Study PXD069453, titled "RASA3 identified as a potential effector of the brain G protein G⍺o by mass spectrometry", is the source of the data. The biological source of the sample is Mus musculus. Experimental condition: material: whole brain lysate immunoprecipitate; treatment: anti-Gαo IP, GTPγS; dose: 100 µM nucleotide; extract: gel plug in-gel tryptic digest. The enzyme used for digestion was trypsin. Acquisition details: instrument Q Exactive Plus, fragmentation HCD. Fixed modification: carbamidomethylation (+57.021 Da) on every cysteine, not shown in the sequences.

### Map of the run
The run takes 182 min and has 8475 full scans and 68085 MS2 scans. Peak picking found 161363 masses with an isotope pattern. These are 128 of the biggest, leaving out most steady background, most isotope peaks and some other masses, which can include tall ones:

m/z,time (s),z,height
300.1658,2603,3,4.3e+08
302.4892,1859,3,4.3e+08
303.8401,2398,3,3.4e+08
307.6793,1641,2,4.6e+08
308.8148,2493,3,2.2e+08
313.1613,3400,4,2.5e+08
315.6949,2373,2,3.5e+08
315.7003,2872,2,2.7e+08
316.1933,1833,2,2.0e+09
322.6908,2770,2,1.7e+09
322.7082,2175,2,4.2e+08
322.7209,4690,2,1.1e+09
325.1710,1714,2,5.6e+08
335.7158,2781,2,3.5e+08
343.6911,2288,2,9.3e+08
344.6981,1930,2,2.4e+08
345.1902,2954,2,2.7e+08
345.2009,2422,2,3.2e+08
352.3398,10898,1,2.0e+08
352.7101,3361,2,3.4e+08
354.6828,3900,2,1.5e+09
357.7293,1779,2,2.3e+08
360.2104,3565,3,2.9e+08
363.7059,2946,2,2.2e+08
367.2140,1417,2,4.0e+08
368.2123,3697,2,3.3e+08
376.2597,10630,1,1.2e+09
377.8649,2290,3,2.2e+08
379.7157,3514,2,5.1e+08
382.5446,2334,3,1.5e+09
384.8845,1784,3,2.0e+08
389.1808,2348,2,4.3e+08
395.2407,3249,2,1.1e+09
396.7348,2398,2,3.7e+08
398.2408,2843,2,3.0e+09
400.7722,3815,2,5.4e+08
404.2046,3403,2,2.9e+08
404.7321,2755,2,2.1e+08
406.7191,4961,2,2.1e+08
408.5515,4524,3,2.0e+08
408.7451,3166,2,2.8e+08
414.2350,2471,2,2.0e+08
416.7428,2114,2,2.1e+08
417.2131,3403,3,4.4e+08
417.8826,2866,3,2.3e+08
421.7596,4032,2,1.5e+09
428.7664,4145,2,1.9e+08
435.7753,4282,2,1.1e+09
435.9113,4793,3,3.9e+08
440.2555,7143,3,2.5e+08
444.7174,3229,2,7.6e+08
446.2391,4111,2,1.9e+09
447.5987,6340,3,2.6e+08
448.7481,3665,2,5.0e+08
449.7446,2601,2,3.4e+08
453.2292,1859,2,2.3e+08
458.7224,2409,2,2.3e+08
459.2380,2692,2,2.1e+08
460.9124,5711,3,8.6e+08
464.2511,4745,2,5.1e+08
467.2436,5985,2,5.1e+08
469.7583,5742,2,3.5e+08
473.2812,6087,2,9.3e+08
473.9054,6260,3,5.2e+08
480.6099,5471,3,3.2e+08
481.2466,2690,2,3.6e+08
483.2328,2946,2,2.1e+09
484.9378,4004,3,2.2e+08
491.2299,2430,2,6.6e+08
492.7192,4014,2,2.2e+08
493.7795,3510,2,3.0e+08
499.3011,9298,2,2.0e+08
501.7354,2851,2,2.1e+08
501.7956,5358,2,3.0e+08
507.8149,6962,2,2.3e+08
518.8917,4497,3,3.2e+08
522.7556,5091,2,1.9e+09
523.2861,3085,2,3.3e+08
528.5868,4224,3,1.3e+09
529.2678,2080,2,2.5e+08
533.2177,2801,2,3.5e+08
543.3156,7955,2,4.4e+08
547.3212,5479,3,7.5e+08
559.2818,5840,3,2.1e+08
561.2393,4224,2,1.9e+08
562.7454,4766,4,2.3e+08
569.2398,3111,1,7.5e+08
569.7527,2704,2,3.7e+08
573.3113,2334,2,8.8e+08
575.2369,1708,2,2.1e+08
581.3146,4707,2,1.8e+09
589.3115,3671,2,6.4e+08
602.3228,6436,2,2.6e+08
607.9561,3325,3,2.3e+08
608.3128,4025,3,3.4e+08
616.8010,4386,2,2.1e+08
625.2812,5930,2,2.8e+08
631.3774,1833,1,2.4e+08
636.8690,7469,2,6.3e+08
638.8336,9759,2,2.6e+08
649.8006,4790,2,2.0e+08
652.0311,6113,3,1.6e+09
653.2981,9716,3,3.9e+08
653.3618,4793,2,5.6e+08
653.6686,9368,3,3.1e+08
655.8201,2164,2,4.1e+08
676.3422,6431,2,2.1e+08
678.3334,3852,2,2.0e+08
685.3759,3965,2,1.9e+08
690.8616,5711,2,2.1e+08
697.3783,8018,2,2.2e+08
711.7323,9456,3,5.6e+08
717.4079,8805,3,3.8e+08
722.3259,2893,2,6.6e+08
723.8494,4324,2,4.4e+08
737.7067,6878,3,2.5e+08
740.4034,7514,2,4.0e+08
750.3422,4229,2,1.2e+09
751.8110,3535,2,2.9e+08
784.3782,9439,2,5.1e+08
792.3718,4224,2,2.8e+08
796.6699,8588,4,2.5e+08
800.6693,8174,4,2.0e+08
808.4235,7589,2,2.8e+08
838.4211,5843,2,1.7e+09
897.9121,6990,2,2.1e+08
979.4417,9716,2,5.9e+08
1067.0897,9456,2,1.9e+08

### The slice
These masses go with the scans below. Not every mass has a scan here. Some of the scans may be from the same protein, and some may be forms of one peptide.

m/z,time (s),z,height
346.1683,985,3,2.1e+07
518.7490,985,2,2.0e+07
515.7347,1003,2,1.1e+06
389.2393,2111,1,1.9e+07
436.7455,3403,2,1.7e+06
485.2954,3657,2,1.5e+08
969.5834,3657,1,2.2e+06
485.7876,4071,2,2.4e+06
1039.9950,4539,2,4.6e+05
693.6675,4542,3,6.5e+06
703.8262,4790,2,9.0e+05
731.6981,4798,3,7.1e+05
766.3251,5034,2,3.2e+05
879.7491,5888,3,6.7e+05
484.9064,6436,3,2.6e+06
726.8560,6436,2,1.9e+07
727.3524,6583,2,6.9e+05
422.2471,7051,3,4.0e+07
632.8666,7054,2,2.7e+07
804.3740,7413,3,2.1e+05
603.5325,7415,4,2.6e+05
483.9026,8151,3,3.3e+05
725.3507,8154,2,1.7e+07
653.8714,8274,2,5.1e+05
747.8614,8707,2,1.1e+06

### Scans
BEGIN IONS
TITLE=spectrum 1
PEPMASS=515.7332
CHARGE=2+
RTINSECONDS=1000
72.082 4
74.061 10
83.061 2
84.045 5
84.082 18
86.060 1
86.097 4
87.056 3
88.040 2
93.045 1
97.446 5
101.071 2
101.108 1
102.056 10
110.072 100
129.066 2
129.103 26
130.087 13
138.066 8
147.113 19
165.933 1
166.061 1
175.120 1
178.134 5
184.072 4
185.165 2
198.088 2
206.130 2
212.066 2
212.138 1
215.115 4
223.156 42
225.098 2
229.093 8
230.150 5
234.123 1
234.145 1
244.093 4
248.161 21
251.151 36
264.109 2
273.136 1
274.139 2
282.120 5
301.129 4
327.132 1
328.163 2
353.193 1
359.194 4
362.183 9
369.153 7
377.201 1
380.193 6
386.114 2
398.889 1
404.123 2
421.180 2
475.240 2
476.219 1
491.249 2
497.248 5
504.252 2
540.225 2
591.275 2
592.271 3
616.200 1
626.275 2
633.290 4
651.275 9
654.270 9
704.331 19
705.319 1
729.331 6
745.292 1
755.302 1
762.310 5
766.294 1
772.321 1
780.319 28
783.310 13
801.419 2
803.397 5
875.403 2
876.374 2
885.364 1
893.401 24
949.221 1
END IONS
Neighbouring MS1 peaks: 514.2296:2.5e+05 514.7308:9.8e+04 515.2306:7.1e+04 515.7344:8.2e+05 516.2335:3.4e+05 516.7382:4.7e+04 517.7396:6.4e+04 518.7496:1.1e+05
What each peak is:
ion	m/z
y1 +K	147.113
y2 +T	248.161
y3 +E	377.201
y4 +N	491.249
y5 +C	651.275
y6 +E	780.319
y7 +L	893.401
b2 +HL	251.151
b3 +E	380.193
b4 +C	540.225
b5 +N	654.270
b6 +E	783.310
y1-H2O	129.103
y1-NH3	130.087
y2-H2O	230.150
y3-H2O	359.194
y6-H2O	762.310
y7-H2O	875.403
y7-NH3	876.374
b3-H2O	362.183
a2	223.156
a5	626.275
int NE	244.093
int ECN-H2O	386.114
int ECN	404.123
imm. T	74.061
imm. E-H2O	84.045
imm. K-NH3	84.082
imm. L/I	86.097
imm. N	87.056
imm. K	101.108
imm. E	102.056
imm. H	110.072
Peptide candidates:
1. HLECNETK (prob. 0.99)
From: Spectrin beta chain, non-erythrocytic 1 (Sptbn1, Q62261)

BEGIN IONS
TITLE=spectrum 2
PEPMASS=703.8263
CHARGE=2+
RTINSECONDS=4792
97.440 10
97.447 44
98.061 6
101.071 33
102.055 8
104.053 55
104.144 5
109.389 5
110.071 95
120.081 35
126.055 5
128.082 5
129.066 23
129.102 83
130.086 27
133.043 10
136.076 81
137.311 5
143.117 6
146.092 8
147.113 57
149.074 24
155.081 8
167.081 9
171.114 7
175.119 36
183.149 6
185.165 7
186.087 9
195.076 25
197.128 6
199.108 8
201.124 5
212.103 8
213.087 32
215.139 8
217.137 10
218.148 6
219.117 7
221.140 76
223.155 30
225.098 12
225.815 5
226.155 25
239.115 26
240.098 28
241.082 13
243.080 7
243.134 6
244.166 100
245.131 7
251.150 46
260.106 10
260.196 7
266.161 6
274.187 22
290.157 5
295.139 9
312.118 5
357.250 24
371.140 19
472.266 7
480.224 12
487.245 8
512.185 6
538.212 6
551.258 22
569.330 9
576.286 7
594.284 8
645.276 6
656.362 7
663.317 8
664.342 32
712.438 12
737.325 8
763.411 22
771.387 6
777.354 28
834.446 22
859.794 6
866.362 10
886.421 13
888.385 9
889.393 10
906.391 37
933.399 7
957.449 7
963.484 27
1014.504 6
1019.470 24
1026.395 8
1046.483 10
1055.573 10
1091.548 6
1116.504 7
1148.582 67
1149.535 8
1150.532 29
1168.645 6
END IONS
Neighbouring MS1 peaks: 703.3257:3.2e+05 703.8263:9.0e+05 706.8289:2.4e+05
What each peak is:
ion	m/z
y1 +R	175.119
y2 +V	274.187
y5 +Q[+0.9840]ME	663.317
y6 +N	777.354
y7 +E	906.391
y8 +L	1019.470
y9 +M	1150.532
y7-H2O	888.385
b2-H2O	239.115
b2-NH3	240.098
b3-NH3	371.140
a1	101.071
imm. E	102.055
imm. M	104.053
y7-H2O+i	889.393
Peptide candidates:
1. QQMLENQ[+0.9840]MEVR (prob. 0.75)
2. QQMLEN[+0.9840]QMEVR (prob. 0.20)
The fragments leave the site open.
From: Spectrin beta chain, non-erythrocytic 1 (Sptbn1, Q62261)

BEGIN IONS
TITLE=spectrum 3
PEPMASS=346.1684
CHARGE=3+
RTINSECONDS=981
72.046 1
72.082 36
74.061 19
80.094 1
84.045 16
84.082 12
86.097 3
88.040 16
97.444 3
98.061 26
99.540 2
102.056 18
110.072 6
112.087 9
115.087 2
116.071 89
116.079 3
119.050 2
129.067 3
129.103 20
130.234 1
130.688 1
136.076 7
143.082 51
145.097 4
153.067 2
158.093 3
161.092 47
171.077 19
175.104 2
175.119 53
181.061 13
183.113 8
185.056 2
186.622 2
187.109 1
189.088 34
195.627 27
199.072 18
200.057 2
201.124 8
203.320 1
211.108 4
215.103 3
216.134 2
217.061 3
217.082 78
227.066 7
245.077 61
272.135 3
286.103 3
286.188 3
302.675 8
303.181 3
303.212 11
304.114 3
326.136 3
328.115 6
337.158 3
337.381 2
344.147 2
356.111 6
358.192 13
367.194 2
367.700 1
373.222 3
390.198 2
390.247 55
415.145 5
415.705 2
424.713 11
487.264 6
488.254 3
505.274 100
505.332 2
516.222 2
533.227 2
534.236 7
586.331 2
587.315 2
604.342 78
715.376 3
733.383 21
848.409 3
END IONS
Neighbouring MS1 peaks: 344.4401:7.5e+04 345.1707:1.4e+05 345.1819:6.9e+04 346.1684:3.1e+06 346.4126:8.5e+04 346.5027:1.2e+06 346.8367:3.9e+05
What each peak is:
ion	m/z
y1 +R	175.119
y2 +K	303.212
y3 +S	390.247
y3^2	195.627
y4 +D	505.274
y5 +V	604.342
y5^2	302.675
y6 +E	733.383
y6^2	367.194
y7 +D	848.409
y7^2	424.713
b2 +ST	189.088
b3 +D	304.114
y1-NH3	158.093
y2-NH3	286.188
y3-NH3	373.222
y3-H2O^2	186.622
y4-H2O	487.264
y5-H2O	586.331
y5-NH3	587.315
y6-H2O	715.376
y6-H2O^2	358.192
y7-H2O^2	415.705
b2-H2O	171.077
b3-H2O	286.103
b4-H2O	415.145
a2	161.092
int VD-CO	187.109
int TD-H2O	199.072
int VD	215.103
int SK	216.134
int TD	217.082
int DE-H2O	227.066
int DE	245.077
int DEV-H2O	326.136
int DEV	344.147
imm. V	72.082
imm. T	74.061
imm. E-H2O	84.045
imm. K-NH3	84.082
imm. D	88.040
imm. E	102.056
imm. R-NH3	112.087
Peptide candidates:
1. STDEVDSKR (prob. 0.99)
From: Spectrin beta chain, non-erythrocytic 1 (Sptbn1, Q62261)

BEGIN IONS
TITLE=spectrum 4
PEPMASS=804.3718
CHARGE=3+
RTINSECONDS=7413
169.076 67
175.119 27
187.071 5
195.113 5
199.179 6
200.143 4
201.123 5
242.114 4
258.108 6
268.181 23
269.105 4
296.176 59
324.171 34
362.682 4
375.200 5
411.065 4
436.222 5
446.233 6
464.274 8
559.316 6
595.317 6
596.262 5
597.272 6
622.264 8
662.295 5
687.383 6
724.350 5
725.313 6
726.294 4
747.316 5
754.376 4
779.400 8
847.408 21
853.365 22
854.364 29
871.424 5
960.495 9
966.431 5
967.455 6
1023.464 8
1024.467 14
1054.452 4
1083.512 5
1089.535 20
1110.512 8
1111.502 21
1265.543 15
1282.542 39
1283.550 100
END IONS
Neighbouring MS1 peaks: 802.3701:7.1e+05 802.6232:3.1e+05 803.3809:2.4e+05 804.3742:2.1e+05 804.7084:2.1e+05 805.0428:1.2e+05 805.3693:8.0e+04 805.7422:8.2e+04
What each peak is:
ion	m/z
y1 +R	175.119
y3 +AE	375.200
y4 +A	446.233
y5 +L	559.316
y6 +Q	687.383
y7 +C	847.408
y8 +L	960.495
y9 +E	1089.535
b4	464.274
b5 +M	595.317
b6 +E	724.350
b6^2	362.682
b7 +F	871.424
b7^2	436.222
b13-NH3^2	854.364
Peptide candidates:
1. RVAHMEFCYQELCQLAAER (prob. 0.99)
From: Spectrin beta chain, non-erythrocytic 1 (Sptbn1, Q62261)

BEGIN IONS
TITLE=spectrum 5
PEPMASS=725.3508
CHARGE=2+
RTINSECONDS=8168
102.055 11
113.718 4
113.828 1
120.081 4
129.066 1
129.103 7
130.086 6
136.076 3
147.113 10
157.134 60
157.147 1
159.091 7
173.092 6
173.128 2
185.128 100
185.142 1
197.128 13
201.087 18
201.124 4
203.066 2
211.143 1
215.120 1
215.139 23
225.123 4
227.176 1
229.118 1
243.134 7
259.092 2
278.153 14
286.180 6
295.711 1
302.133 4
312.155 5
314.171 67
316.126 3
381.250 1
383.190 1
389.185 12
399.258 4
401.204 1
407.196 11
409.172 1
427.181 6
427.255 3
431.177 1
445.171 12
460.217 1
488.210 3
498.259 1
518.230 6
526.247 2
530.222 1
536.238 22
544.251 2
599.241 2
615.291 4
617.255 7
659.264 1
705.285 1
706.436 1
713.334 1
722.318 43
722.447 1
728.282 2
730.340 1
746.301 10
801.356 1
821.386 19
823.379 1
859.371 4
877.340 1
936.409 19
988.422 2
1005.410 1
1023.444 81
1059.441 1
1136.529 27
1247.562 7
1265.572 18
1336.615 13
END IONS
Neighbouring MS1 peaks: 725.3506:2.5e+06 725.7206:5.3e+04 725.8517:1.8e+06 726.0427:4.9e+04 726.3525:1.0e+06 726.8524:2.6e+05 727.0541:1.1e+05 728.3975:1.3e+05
What each peak is:
ion	m/z
y1 +K	147.113
y2 +M	278.153
y3 +E	407.196
y4 +E	536.238
y5 +W	722.318
y6 +V	821.386
y7 +D	936.409
y8 +S	1023.444
y9 +I	1136.529
y10 +E	1265.572
y11 +A	1336.615
b2 +LA	185.128
b3 +E	314.171
b4 +I	427.255
y1-H2O	129.103
y1-NH3	130.086
y3-H2O	389.185
y4-H2O	518.230
y5-NH3	705.285
y10-H2O	1247.562
a2	157.134
a3	286.180
a4	399.258
int AE-CO	173.092
int IS-CO	173.128
int AE	201.087
int IS	201.124
int SD	203.066
int EI-CO	215.139
int EI-H2O	225.123
int EI	243.134
int EE	259.092
int SDV	302.133
int AEIS	401.204
int WEE	445.171
int SDVW	488.210
int DVWE	530.222
imm. E	102.055
imm. W	159.091
Peptide candidates:
1. LAEISDVWEEMK (prob. 0.99)
From: Spectrin beta chain, non-erythrocytic 1 (Sptbn1, Q62261)

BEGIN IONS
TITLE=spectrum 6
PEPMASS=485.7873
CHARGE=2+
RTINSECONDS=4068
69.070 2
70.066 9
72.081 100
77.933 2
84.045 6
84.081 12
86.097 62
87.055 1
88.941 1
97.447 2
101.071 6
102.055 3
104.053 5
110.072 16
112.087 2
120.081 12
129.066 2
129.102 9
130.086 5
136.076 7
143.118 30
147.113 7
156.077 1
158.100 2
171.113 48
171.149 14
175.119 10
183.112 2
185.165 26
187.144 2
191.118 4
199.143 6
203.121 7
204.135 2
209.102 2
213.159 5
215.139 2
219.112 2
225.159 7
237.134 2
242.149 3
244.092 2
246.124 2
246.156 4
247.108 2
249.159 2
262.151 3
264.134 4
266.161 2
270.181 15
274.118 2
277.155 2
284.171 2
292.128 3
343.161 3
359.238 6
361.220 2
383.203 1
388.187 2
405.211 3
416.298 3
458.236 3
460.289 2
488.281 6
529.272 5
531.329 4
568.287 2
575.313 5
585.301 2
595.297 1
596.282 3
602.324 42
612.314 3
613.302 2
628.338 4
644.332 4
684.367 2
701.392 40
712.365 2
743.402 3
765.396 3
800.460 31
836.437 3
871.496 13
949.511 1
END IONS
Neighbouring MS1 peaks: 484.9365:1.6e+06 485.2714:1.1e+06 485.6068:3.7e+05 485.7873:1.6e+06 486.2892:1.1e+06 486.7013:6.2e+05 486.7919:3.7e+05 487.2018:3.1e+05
What each peak is:
ion	m/z
y1 +R	175.119
y2 +A	246.156
y3 +I	359.238
y4 +Q[+0.9840]	488.281
y5 +N	602.324
y6 +V	701.392
y7 +V	800.460
y8 +A	871.496
b2 +VA	171.113
b3 +V	270.181
y5-NH3	585.301
y6-NH3	684.367
a2	143.118
int VV-CO	171.149
int VV	199.143
int NQ[+0.9840]	244.092
int VNQ[+0.9840]	343.161
imm. V	72.081
imm. L/I	86.097
imm. N	87.055
imm. R-NH3	112.087
Peptide candidates:
1. VAVVNQ[+0.9840]IAR (prob. 0.98)
From: Spectrin beta chain, non-erythrocytic 1 (Sptbn1, Q62261)

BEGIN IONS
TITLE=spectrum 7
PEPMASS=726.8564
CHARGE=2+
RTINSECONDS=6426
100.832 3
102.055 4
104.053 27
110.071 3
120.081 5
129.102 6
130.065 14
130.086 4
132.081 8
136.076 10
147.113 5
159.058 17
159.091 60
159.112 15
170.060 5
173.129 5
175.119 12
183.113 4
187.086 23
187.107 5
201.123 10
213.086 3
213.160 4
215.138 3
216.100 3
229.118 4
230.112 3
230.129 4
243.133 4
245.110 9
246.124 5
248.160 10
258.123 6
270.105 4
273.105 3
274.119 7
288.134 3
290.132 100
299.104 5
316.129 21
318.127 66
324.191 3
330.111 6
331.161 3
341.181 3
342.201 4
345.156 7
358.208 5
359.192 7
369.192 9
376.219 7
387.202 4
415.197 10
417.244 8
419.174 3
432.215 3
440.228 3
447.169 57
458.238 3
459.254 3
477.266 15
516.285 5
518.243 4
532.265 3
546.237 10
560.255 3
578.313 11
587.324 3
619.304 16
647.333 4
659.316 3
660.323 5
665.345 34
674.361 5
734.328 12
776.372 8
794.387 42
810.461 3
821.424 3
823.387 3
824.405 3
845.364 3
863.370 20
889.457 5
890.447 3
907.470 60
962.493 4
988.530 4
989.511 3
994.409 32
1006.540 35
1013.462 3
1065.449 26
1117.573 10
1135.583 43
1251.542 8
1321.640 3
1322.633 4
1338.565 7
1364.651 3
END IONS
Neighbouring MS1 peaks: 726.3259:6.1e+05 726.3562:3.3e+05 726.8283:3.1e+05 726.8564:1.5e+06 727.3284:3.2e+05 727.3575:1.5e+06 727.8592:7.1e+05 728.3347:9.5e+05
What each peak is:
ion	m/z
y1 +K	147.113
y2 +T	248.160
y3 +Q	376.219
y4 +T	477.266
y5 +T	578.313
y6 +S	665.345
y7 +E	794.387
y8 +L	907.470
y9 +V	1006.540
y10 +E	1135.583
b2 +MW	318.127
b3 +E	447.169
b4 +V	546.237
b5 +L	659.316
y1-H2O	129.102
y1-NH3	130.086
y3-H2O	358.208
y3-NH3	359.192
y4-H2O	459.254
y6-H2O	647.333
y7-H2O	776.372
y8-H2O	889.457
y8-NH3	890.447
y9-H2O	988.530
y9-NH3	989.511
y10-H2O	1117.573
a2	290.132
a3	419.174
a4	518.243
int VL	213.160
int LE-CO	215.138
int EV	229.118
int TQ	230.112
int LE	243.133
int WE-CO	288.134
int WE	316.129
int EVL-H2O	324.191
int TTQ	331.161
int EVL	342.201
int WEV	415.197
imm. E	102.055
imm. M	104.053
imm. W	159.091
Peptide candidates:
1. MWEVLESTTQTK (prob. 0.99)
From: Spectrin beta chain, non-erythrocytic 1 (Sptbn1, Q62261)
Probably mixed in: ISWAMEDSDLER, 2+, precursor 726.33. Ions: y1 175.119, b2 201.123, b3 387.202, y3 417.244, b4 458.238, y5 619.304, y6 734.328, y7 863.370, y8 994.409, y9 1065.449, y11 1338.565

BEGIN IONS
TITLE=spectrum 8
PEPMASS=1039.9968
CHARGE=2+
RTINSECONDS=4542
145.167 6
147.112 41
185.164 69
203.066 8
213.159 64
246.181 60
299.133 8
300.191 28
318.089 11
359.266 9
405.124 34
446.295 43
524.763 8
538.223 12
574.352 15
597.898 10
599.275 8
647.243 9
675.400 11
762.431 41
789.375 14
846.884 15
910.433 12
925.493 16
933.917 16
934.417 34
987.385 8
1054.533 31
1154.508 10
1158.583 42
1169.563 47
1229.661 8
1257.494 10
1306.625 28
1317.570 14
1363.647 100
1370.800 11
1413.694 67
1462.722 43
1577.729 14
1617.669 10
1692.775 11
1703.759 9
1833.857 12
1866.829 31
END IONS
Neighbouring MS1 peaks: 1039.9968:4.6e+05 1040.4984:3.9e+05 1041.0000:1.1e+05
What each peak is:
ion	m/z
y1 +K	147.112
y2 +V	246.181
y3 +L	359.266
y4 +S	446.295
y5 +Q	574.352
y6 +T	675.400
y7 +S	762.431
y8 +Y	925.493
y9 +E	1054.533
y10 +D	1169.563
y11 +H	1306.625
y12 +G	1363.647
y13 +V	1462.722
y14 +D	1577.729
y14^2	789.375
y15 +N[+0.9840]	1692.775
y15^2	846.884
y17 +SS	1866.829
y17^2	933.917
b2 +IV	213.159
b3 +S	300.191
b9	910.433
b11 +DE	1154.508
b12 +Y	1317.570
b6-H2O	599.275
a2	185.164
int SN[+0.9840]	203.066
int SN[+0.9840]D	318.089
int SSN[+0.9840]D	405.124
y17^2+i	934.417
Peptide candidates:
1. IVSSN[+0.9840]DVGHDEYSTQSLVK (prob. 0.99)
From: Spectrin beta chain, non-erythrocytic 1 (Sptbn1, Q62261)

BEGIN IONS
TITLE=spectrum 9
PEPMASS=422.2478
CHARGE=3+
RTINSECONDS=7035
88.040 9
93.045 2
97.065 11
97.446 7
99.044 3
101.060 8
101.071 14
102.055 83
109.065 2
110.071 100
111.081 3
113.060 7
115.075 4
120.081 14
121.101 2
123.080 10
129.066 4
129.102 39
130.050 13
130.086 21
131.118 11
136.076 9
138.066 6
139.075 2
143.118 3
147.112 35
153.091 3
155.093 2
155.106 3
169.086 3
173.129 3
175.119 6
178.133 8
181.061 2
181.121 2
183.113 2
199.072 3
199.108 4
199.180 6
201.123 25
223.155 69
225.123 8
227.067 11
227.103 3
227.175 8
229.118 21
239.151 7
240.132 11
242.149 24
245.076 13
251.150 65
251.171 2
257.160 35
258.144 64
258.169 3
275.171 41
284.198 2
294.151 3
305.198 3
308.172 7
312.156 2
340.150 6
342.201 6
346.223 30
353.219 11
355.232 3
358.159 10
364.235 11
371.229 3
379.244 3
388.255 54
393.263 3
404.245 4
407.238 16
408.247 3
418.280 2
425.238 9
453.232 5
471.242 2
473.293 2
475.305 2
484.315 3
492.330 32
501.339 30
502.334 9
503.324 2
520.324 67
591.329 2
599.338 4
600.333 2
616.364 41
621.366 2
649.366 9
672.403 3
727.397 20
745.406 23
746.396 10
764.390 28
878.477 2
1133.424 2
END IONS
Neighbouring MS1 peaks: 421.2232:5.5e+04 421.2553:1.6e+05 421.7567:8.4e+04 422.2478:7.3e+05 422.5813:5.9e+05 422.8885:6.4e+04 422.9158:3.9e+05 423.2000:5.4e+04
What each peak is:
ion	m/z
y1 +K	147.112
y2 +Q	275.171
y3 +L	388.255
y4 +L	501.339
y4^2	251.171
y5 +D	616.364
y6 +E	745.406
b2 +HL	251.150
b3 +L	364.235
b5 +GV	520.324
b6 +E	649.366
b7 +D	764.390
y1-H2O	129.102
y1-NH3	130.086
y2-H2O	257.160
y2-NH3	258.144
y3-NH3	371.229
y4-NH3	484.315
y5-NH3	599.338
y6-H2O	727.397
b3-H2O	346.223
a2	223.155
a5	492.330
a6	621.366
int LL-CO	199.180
int VE-CO	201.123
int ED-H2O	227.067
int LL	227.175
int VE	229.118
int LQ	242.149
int ED	245.076
int LLG	284.198
int EDL-H2O	340.150
int DLL	342.201
int LLQ	355.232
int EDL	358.159
int EDLL	471.242
imm. D	88.040
imm. Q	101.071
imm. E	102.055
imm. H	110.071
Peptide candidates:
1. HLLGVEDLLQK (prob. 0.99)
From: Spectrin beta chain, non-erythrocytic 1 (Sptbn1, Q62261)

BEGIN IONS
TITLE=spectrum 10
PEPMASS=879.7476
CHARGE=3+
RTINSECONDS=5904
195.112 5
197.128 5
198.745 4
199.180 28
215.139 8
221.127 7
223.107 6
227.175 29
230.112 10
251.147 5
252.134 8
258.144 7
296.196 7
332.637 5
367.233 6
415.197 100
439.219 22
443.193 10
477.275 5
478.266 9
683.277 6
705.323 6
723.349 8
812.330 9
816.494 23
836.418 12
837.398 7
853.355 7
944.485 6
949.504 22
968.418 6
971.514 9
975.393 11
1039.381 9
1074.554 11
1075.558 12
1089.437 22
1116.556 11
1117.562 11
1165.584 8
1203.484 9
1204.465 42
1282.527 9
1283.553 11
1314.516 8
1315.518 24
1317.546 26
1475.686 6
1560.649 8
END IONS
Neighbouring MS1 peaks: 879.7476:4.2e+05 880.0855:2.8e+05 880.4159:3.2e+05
What each peak is:
ion	m/z
y3 +YQ[+0.9840]K	439.219
y6 +EED	812.330
y7 +Y	975.393
y8 +N	1089.437
y9 +D	1204.465
y10 +I	1317.546
b2 +LL	227.175
b7	836.418
b8 +I	949.504
y2-H2O	258.144
a2	199.180
Peptide candidates:
1. LLTQHENIKNEIDNYEEDYQ[+0.9840]K (prob. 0.95)
From: Spectrin beta chain, non-erythrocytic 1 (Sptbn1, Q62261)

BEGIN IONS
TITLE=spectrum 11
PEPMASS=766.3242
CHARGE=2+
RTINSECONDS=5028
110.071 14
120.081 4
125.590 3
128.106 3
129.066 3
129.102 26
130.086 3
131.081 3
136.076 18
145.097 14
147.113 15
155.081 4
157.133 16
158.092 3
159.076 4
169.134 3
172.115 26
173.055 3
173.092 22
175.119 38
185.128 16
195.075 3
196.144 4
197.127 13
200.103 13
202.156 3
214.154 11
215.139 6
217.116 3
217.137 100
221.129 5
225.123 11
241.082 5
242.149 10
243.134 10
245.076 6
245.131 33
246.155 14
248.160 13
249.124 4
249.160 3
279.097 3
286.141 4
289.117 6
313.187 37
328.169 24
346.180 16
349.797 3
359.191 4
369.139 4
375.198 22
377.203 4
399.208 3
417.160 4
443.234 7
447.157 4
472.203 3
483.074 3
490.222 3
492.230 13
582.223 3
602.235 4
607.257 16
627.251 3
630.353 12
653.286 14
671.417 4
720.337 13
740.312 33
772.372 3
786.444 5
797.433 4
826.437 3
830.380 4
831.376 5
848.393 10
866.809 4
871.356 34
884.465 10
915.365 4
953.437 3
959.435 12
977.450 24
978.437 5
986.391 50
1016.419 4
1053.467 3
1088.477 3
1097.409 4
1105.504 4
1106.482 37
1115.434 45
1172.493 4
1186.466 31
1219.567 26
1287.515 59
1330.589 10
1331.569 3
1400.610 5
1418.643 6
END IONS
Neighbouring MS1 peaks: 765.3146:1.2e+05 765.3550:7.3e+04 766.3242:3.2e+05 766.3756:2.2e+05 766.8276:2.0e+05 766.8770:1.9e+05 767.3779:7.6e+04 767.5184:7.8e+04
What each peak is:
ion	m/z
y1 +R	175.119
y2 +A	246.155
y3 +E	375.198
y4 +D	490.222
y5 +Y	653.286
y6 +S	740.312
y7 +M	871.356
y8 +D	986.391
y9 +Q[+0.9840]	1115.434
y10 +A	1186.466
y11 +T	1287.515
y12 +L	1400.610
b2 +ML	245.131
b3 +T	346.180
y1-NH3	158.092
y9-H2O	1097.409
b3-H2O	328.169
b4-H2O	399.208
a2	217.137
int TA-CO	145.097
int TA-H2O	155.081
int TA	173.092
int LT-H2O	197.127
int LT	215.139
int Q[+0.9840]D	245.076
int YD	279.097
int TAQ[+0.9840]D	417.160
int AQ[+0.9840]DM	447.157
imm. Y	136.076
Peptide candidates:
1. MLTAQ[+0.9840]DMSYDEAR (prob. 0.99)
From: Spectrin beta chain, non-erythrocytic 1 (Sptbn1, Q62261)

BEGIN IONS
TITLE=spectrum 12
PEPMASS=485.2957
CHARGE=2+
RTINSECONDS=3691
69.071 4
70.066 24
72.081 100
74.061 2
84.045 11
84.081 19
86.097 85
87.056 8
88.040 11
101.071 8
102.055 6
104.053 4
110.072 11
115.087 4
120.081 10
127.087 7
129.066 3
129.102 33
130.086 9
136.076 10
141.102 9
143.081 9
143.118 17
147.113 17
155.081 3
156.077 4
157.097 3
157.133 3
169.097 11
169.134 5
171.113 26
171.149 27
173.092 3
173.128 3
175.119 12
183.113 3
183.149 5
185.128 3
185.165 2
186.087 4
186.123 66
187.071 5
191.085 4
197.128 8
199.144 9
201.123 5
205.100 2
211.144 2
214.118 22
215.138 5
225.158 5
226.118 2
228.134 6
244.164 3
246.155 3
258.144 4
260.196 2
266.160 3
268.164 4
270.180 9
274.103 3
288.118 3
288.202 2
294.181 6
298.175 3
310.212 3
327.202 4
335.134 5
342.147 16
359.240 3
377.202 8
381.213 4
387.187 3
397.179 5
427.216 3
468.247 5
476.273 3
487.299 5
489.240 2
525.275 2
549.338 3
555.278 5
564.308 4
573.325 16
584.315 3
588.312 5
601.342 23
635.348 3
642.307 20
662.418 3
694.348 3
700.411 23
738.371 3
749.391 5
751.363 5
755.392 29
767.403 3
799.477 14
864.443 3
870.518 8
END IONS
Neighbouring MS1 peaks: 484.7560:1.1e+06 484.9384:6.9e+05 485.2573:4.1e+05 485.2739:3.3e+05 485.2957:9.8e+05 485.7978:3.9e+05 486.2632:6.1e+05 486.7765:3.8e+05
Against scan 6, this peptide measures about 0.98 Da lighter. The peaks in common include that scan's b2, b3, y1, y2 and y3. Moved by the same mass: scan 6's y4 to 487.299, y5 to 601.342, y6 to 700.411, y7 to 799.477, y8 to 870.518.
What each peak is:
ion	m/z
y1 +R	175.119
y2 +A	246.155
y3 +I	359.240
y4 +Q	487.299
y5 +N	601.342
y6 +V	700.411
y7 +V	799.477
y8 +A	870.518
b2 +VA	171.113
b3 +V	270.180
y5-NH3	584.315
a2	143.118
imm. V	72.081
imm. Q-NH3	84.045
imm. L/I	86.097
imm. N	87.056
imm. Q	101.071
Peptide candidates:
1. VAVVNQIAR (prob. 0.99)
From: Spectrin beta chain, non-erythrocytic 1 (Sptbn1, Q62261)

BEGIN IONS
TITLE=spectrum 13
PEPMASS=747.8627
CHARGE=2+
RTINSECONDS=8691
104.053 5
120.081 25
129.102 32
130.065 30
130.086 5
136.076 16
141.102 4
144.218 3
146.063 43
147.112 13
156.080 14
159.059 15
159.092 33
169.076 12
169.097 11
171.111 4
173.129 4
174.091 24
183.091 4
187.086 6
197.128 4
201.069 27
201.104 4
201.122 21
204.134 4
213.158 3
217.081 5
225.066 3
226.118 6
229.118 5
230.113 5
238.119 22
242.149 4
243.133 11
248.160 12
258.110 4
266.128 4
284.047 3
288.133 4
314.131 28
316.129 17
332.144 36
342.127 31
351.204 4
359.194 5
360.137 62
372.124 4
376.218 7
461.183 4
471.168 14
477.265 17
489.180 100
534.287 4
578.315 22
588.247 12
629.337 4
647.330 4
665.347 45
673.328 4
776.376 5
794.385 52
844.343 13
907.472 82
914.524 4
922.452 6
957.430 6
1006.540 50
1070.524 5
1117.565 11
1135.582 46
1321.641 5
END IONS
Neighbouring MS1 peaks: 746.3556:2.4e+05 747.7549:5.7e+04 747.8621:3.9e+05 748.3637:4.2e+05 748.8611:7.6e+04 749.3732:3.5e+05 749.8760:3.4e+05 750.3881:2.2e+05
Relative to scan 7, the neutral mass is about 42.01 Da heavier. Shared peaks include that scan's y3, y4, y5, y6, y7, y8, y9 and y10. Moved by the same mass: scan 7's b2 to 360.137, b3 to 489.180, b4 to 588.247.
What each peak is:
ion	m/z
y1 +K	147.112
y2 +T	248.160
y3 +Q	376.218
y4 +T	477.265
y5 +T	578.315
y6 +S	665.347
y7 +E	794.385
y8 +L	907.472
y9 +V	1006.540
y10 +E	1135.582
b2 +[+26.0157]-M[+15.9949]W	360.137
b3 +E	489.180
b4 +V	588.247
y1-H2O	129.102
y1-NH3	130.086
y3-NH3	359.194
y6-H2O	647.330
y7-H2O	776.376
y10-H2O	1117.565
b2-H2O	342.127
b3-H2O	471.168
a1	146.063
a2	332.144
a3	461.183
int EV-CO	201.122
int VL	213.158
int ES	217.081
int EV	229.118
int TQ	230.113
int LE	243.133
int WE-CO	288.133
int WE	316.129
imm. M	104.053
imm. W	159.092
Peptide candidates:
1. [+26.0157]-M[+15.9949]WEVLESTTQTK (prob. 0.70)
2. [+26.0157]-MW[+15.9949]EVLESTTQTK (prob. 0.10)
The fragments leave the site open.
From: Spectrin beta chain, non-erythrocytic 1 (Sptbn1, Q62261), if the peptide is right

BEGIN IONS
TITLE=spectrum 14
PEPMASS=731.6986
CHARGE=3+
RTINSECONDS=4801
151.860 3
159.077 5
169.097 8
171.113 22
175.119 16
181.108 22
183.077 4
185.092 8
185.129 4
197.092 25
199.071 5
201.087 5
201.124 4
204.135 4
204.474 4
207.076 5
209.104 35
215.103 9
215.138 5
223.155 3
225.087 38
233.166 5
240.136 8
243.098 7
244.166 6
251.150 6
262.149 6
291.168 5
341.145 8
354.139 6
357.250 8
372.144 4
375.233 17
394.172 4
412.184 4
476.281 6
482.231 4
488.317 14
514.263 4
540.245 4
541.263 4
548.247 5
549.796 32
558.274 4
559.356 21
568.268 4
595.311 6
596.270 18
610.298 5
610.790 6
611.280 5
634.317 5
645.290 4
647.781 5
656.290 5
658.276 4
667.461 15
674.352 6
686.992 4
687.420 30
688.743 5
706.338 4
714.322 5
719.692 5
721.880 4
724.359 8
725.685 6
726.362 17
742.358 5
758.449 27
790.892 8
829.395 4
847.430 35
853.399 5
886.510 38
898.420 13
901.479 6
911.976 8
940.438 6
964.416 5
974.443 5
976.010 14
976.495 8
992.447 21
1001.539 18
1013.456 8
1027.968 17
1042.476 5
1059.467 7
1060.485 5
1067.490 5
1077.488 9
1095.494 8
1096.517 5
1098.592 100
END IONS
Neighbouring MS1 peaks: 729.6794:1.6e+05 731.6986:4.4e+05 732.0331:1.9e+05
What each peak is:
ion	m/z
y1 +R	175.119
y2 +S	262.149
y3 +L	375.233
y4 +I	488.317
y5 +A	559.356
y6 +Q	687.420
y7 +A	758.449
y8 +Q	886.510
y9 +D	1001.539
y10 +P	1098.592
y10^2	549.796
y13^2 +SEH	726.362
y14^2 +E	790.892
y15^2 +L	847.430
y17^2 +EK	976.010
b2 +[+42.0106]-EA	243.098
b3 +E	372.144
b6 +KLE	742.358
b7 +S	829.395
b9 +EH	1095.494
b9^2	548.247
b15^2	853.399
b2-H2O	225.087
b4-H2O	482.231
b5-H2O	595.311
b6-H2O	724.359
b8-H2O	940.438
b9-H2O	1077.488
b11-H2O^2	645.290
a2	215.103
p-H2O^3	725.685
int AE-H2O	183.077
int AI	185.129
int AE	201.087
int LS	201.124
int PDQ	341.145
int SEH	354.139
int PDQA	412.184
int PDQAQ	540.245
int PDQAQA	611.280
Peptide candidates:
1. [+42.0106]-EAEKLESEHPDQAQAILSR (prob. 0.80)
From: Spectrin beta chain, non-erythrocytic 1 (Sptbn1, Q62261), if the peptide is right

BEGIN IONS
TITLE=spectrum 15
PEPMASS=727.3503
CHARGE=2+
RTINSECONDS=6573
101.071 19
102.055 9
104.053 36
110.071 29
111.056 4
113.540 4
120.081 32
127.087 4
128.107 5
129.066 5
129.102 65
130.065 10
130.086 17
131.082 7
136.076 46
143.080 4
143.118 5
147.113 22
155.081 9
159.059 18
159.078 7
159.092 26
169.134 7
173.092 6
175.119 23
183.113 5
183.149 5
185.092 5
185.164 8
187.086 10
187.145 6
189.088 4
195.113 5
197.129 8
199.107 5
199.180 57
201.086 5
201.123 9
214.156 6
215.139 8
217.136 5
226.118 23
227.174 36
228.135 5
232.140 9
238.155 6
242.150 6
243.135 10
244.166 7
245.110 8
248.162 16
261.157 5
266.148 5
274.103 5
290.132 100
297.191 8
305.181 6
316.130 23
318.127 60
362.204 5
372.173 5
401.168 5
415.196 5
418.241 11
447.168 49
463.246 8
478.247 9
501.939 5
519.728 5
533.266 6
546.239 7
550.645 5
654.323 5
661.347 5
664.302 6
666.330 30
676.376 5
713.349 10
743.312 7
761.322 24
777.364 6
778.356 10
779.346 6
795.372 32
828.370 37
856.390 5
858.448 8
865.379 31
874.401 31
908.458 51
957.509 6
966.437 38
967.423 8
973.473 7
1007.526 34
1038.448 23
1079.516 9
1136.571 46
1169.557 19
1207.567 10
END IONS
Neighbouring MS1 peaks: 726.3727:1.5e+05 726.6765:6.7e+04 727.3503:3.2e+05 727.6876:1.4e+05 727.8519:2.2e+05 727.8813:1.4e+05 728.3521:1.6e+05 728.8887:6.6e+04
Relative to scan 7, this peptide measures about 0.99 Da heavier. Shared peaks include scan 7's b2, b3, b4, y1 and y2. Shifted by that mass: scan 7's y4 to 478.247, y6 to 666.330, y7 to 795.372, y8 to 908.458, y9 to 1007.526.
What each peak is:
ion	m/z
y1 +K	147.113
y2 +T	248.162
y4 +TQ[+0.9840]	478.247
y6 +ST	666.330
y7 +E	795.372
y8 +L	908.458
y9 +V	1007.526
y10 +E	1136.571
b2 +MW	318.127
b3 +E	447.168
b4 +V	546.239
y1-H2O	129.102
y1-NH3	130.086
y7-H2O	777.364
a2	290.132
int WEV	415.196
imm. E	102.055
imm. M	104.053
imm. W	159.092
Peptide candidates:
1. MWEVLESTTQ[+0.9840]TK (prob. 0.98)
From: Spectrin beta chain, non-erythrocytic 1 (Sptbn1, Q62261)

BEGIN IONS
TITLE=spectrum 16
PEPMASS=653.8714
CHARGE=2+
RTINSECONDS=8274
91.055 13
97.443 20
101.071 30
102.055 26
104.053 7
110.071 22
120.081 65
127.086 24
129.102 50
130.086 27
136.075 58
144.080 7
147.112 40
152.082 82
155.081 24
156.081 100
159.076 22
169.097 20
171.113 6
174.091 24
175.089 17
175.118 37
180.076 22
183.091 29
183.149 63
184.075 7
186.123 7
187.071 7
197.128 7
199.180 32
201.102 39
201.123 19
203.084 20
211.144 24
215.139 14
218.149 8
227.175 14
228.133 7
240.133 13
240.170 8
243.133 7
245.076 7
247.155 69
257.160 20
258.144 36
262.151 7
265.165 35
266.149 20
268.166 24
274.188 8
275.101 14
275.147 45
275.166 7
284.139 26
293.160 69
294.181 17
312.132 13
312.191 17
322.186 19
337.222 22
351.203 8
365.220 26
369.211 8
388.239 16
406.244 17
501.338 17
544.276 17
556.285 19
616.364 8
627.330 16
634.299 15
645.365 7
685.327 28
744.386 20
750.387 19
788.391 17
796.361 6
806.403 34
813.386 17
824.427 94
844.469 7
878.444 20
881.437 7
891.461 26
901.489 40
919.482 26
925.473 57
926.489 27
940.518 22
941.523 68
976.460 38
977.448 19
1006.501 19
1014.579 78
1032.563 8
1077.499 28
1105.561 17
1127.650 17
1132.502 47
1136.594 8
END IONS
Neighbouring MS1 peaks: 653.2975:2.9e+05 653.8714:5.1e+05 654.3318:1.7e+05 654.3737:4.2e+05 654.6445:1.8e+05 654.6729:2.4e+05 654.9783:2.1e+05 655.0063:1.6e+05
Relative to scan 9, this peptide measures about 42.01 Da heavier. Recurring here: that scan's y1, y2, y4 and y5. Shifted by that mass: that scan's b2 to 293.160, b3 to 406.244, b7 to 806.403.
What each peak is:
ion	m/z
y1 +K	147.112
y2 +Q	275.166
y4 +LL	501.338
y5 +D	616.364
y7 +VE	844.469
y8 +G	901.489
y9 +L	1014.579
y10 +L	1127.650
b1 +[+42.0106]-H	180.076
b2 +L	293.160
b3 +L	406.244
b7	806.403
b8 +L	919.482
b9 +L	1032.563
y1-H2O	129.102
y1-NH3	130.086
y2-H2O	257.160
y2-NH3	258.144
b2-H2O	275.147
b3-H2O	388.239
b7-H2O	788.391
a1	152.082
a2	265.165
p-NH3^2	645.365
imm. Q	101.071
imm. E	102.055
imm. H	110.071
Peptide candidates:
1. [+42.0106]-HLLGVEDLLQK (prob. 0.85)
From: Spectrin beta chain, non-erythrocytic 1 (Sptbn1, Q62261)

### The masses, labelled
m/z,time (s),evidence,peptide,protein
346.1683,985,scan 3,STDEVDSKR,Sptbn1
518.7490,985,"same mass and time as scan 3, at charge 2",STDEVDSKR,Sptbn1
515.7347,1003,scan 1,HLECNETK,Sptbn1
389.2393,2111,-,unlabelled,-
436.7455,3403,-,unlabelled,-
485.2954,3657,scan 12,VAVVNQIAR,Sptbn1
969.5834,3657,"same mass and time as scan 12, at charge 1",VAVVNQIAR,Sptbn1
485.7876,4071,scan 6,VAVVNQ[+0.9840]IAR,Sptbn1
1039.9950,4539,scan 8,IVSSN[+0.9840]DVGHDEYSTQSLVK,Sptbn1
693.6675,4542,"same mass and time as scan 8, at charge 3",IVSSN[+0.9840]DVGHDEYSTQSLVK,Sptbn1
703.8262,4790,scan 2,QQMLENQ[+0.9840]MEVR (site uncertain),Sptbn1
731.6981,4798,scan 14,[+42.0106]-EAEKLESEHPDQAQAILSR (uncertain),"Sptbn1, if the peptide is right"
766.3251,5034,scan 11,MLTAQ[+0.9840]DMSYDEAR,Sptbn1
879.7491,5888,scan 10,LLTQHENIKNEIDNYEEDYQ[+0.9840]K,Sptbn1
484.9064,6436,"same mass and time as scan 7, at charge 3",MWEVLESTTQTK,Sptbn1
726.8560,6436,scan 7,MWEVLESTTQTK,Sptbn1
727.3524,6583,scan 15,MWEVLESTTQ[+0.9840]TK,Sptbn1
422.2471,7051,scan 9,HLLGVEDLLQK,Sptbn1
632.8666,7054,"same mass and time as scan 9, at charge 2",HLLGVEDLLQK,Sptbn1
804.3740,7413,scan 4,RVAHMEFCYQELCQLAAER,Sptbn1
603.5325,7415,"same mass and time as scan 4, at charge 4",RVAHMEFCYQELCQLAAER,Sptbn1
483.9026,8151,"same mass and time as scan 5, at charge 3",LAEISDVWEEMK,Sptbn1
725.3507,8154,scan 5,LAEISDVWEEMK,Sptbn1
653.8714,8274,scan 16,[+42.0106]-HLLGVEDLLQK,Sptbn1
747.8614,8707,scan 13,[+26.0157]-M[+15.9949]WEVLESTTQTK (uncertain),"Sptbn1, if the peptide is right"

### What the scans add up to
- Scans 1, 2, 3, 4, 5, 6, 7, 8, 9, 10, 11, 12, 15 and 16: 11 peptides of Spectrin beta chain, non-erythrocytic 1 (Sptbn1, Q62261). These scans cover residues 559-569, 612-630, 766-784, 905-913, 961-968, 1037-1048, 1100-1120, 1295-1307, 1361-1372, 1422-1432 and 1452-1460 of its 2363 residues. Scans 13 and 14 may belong here too.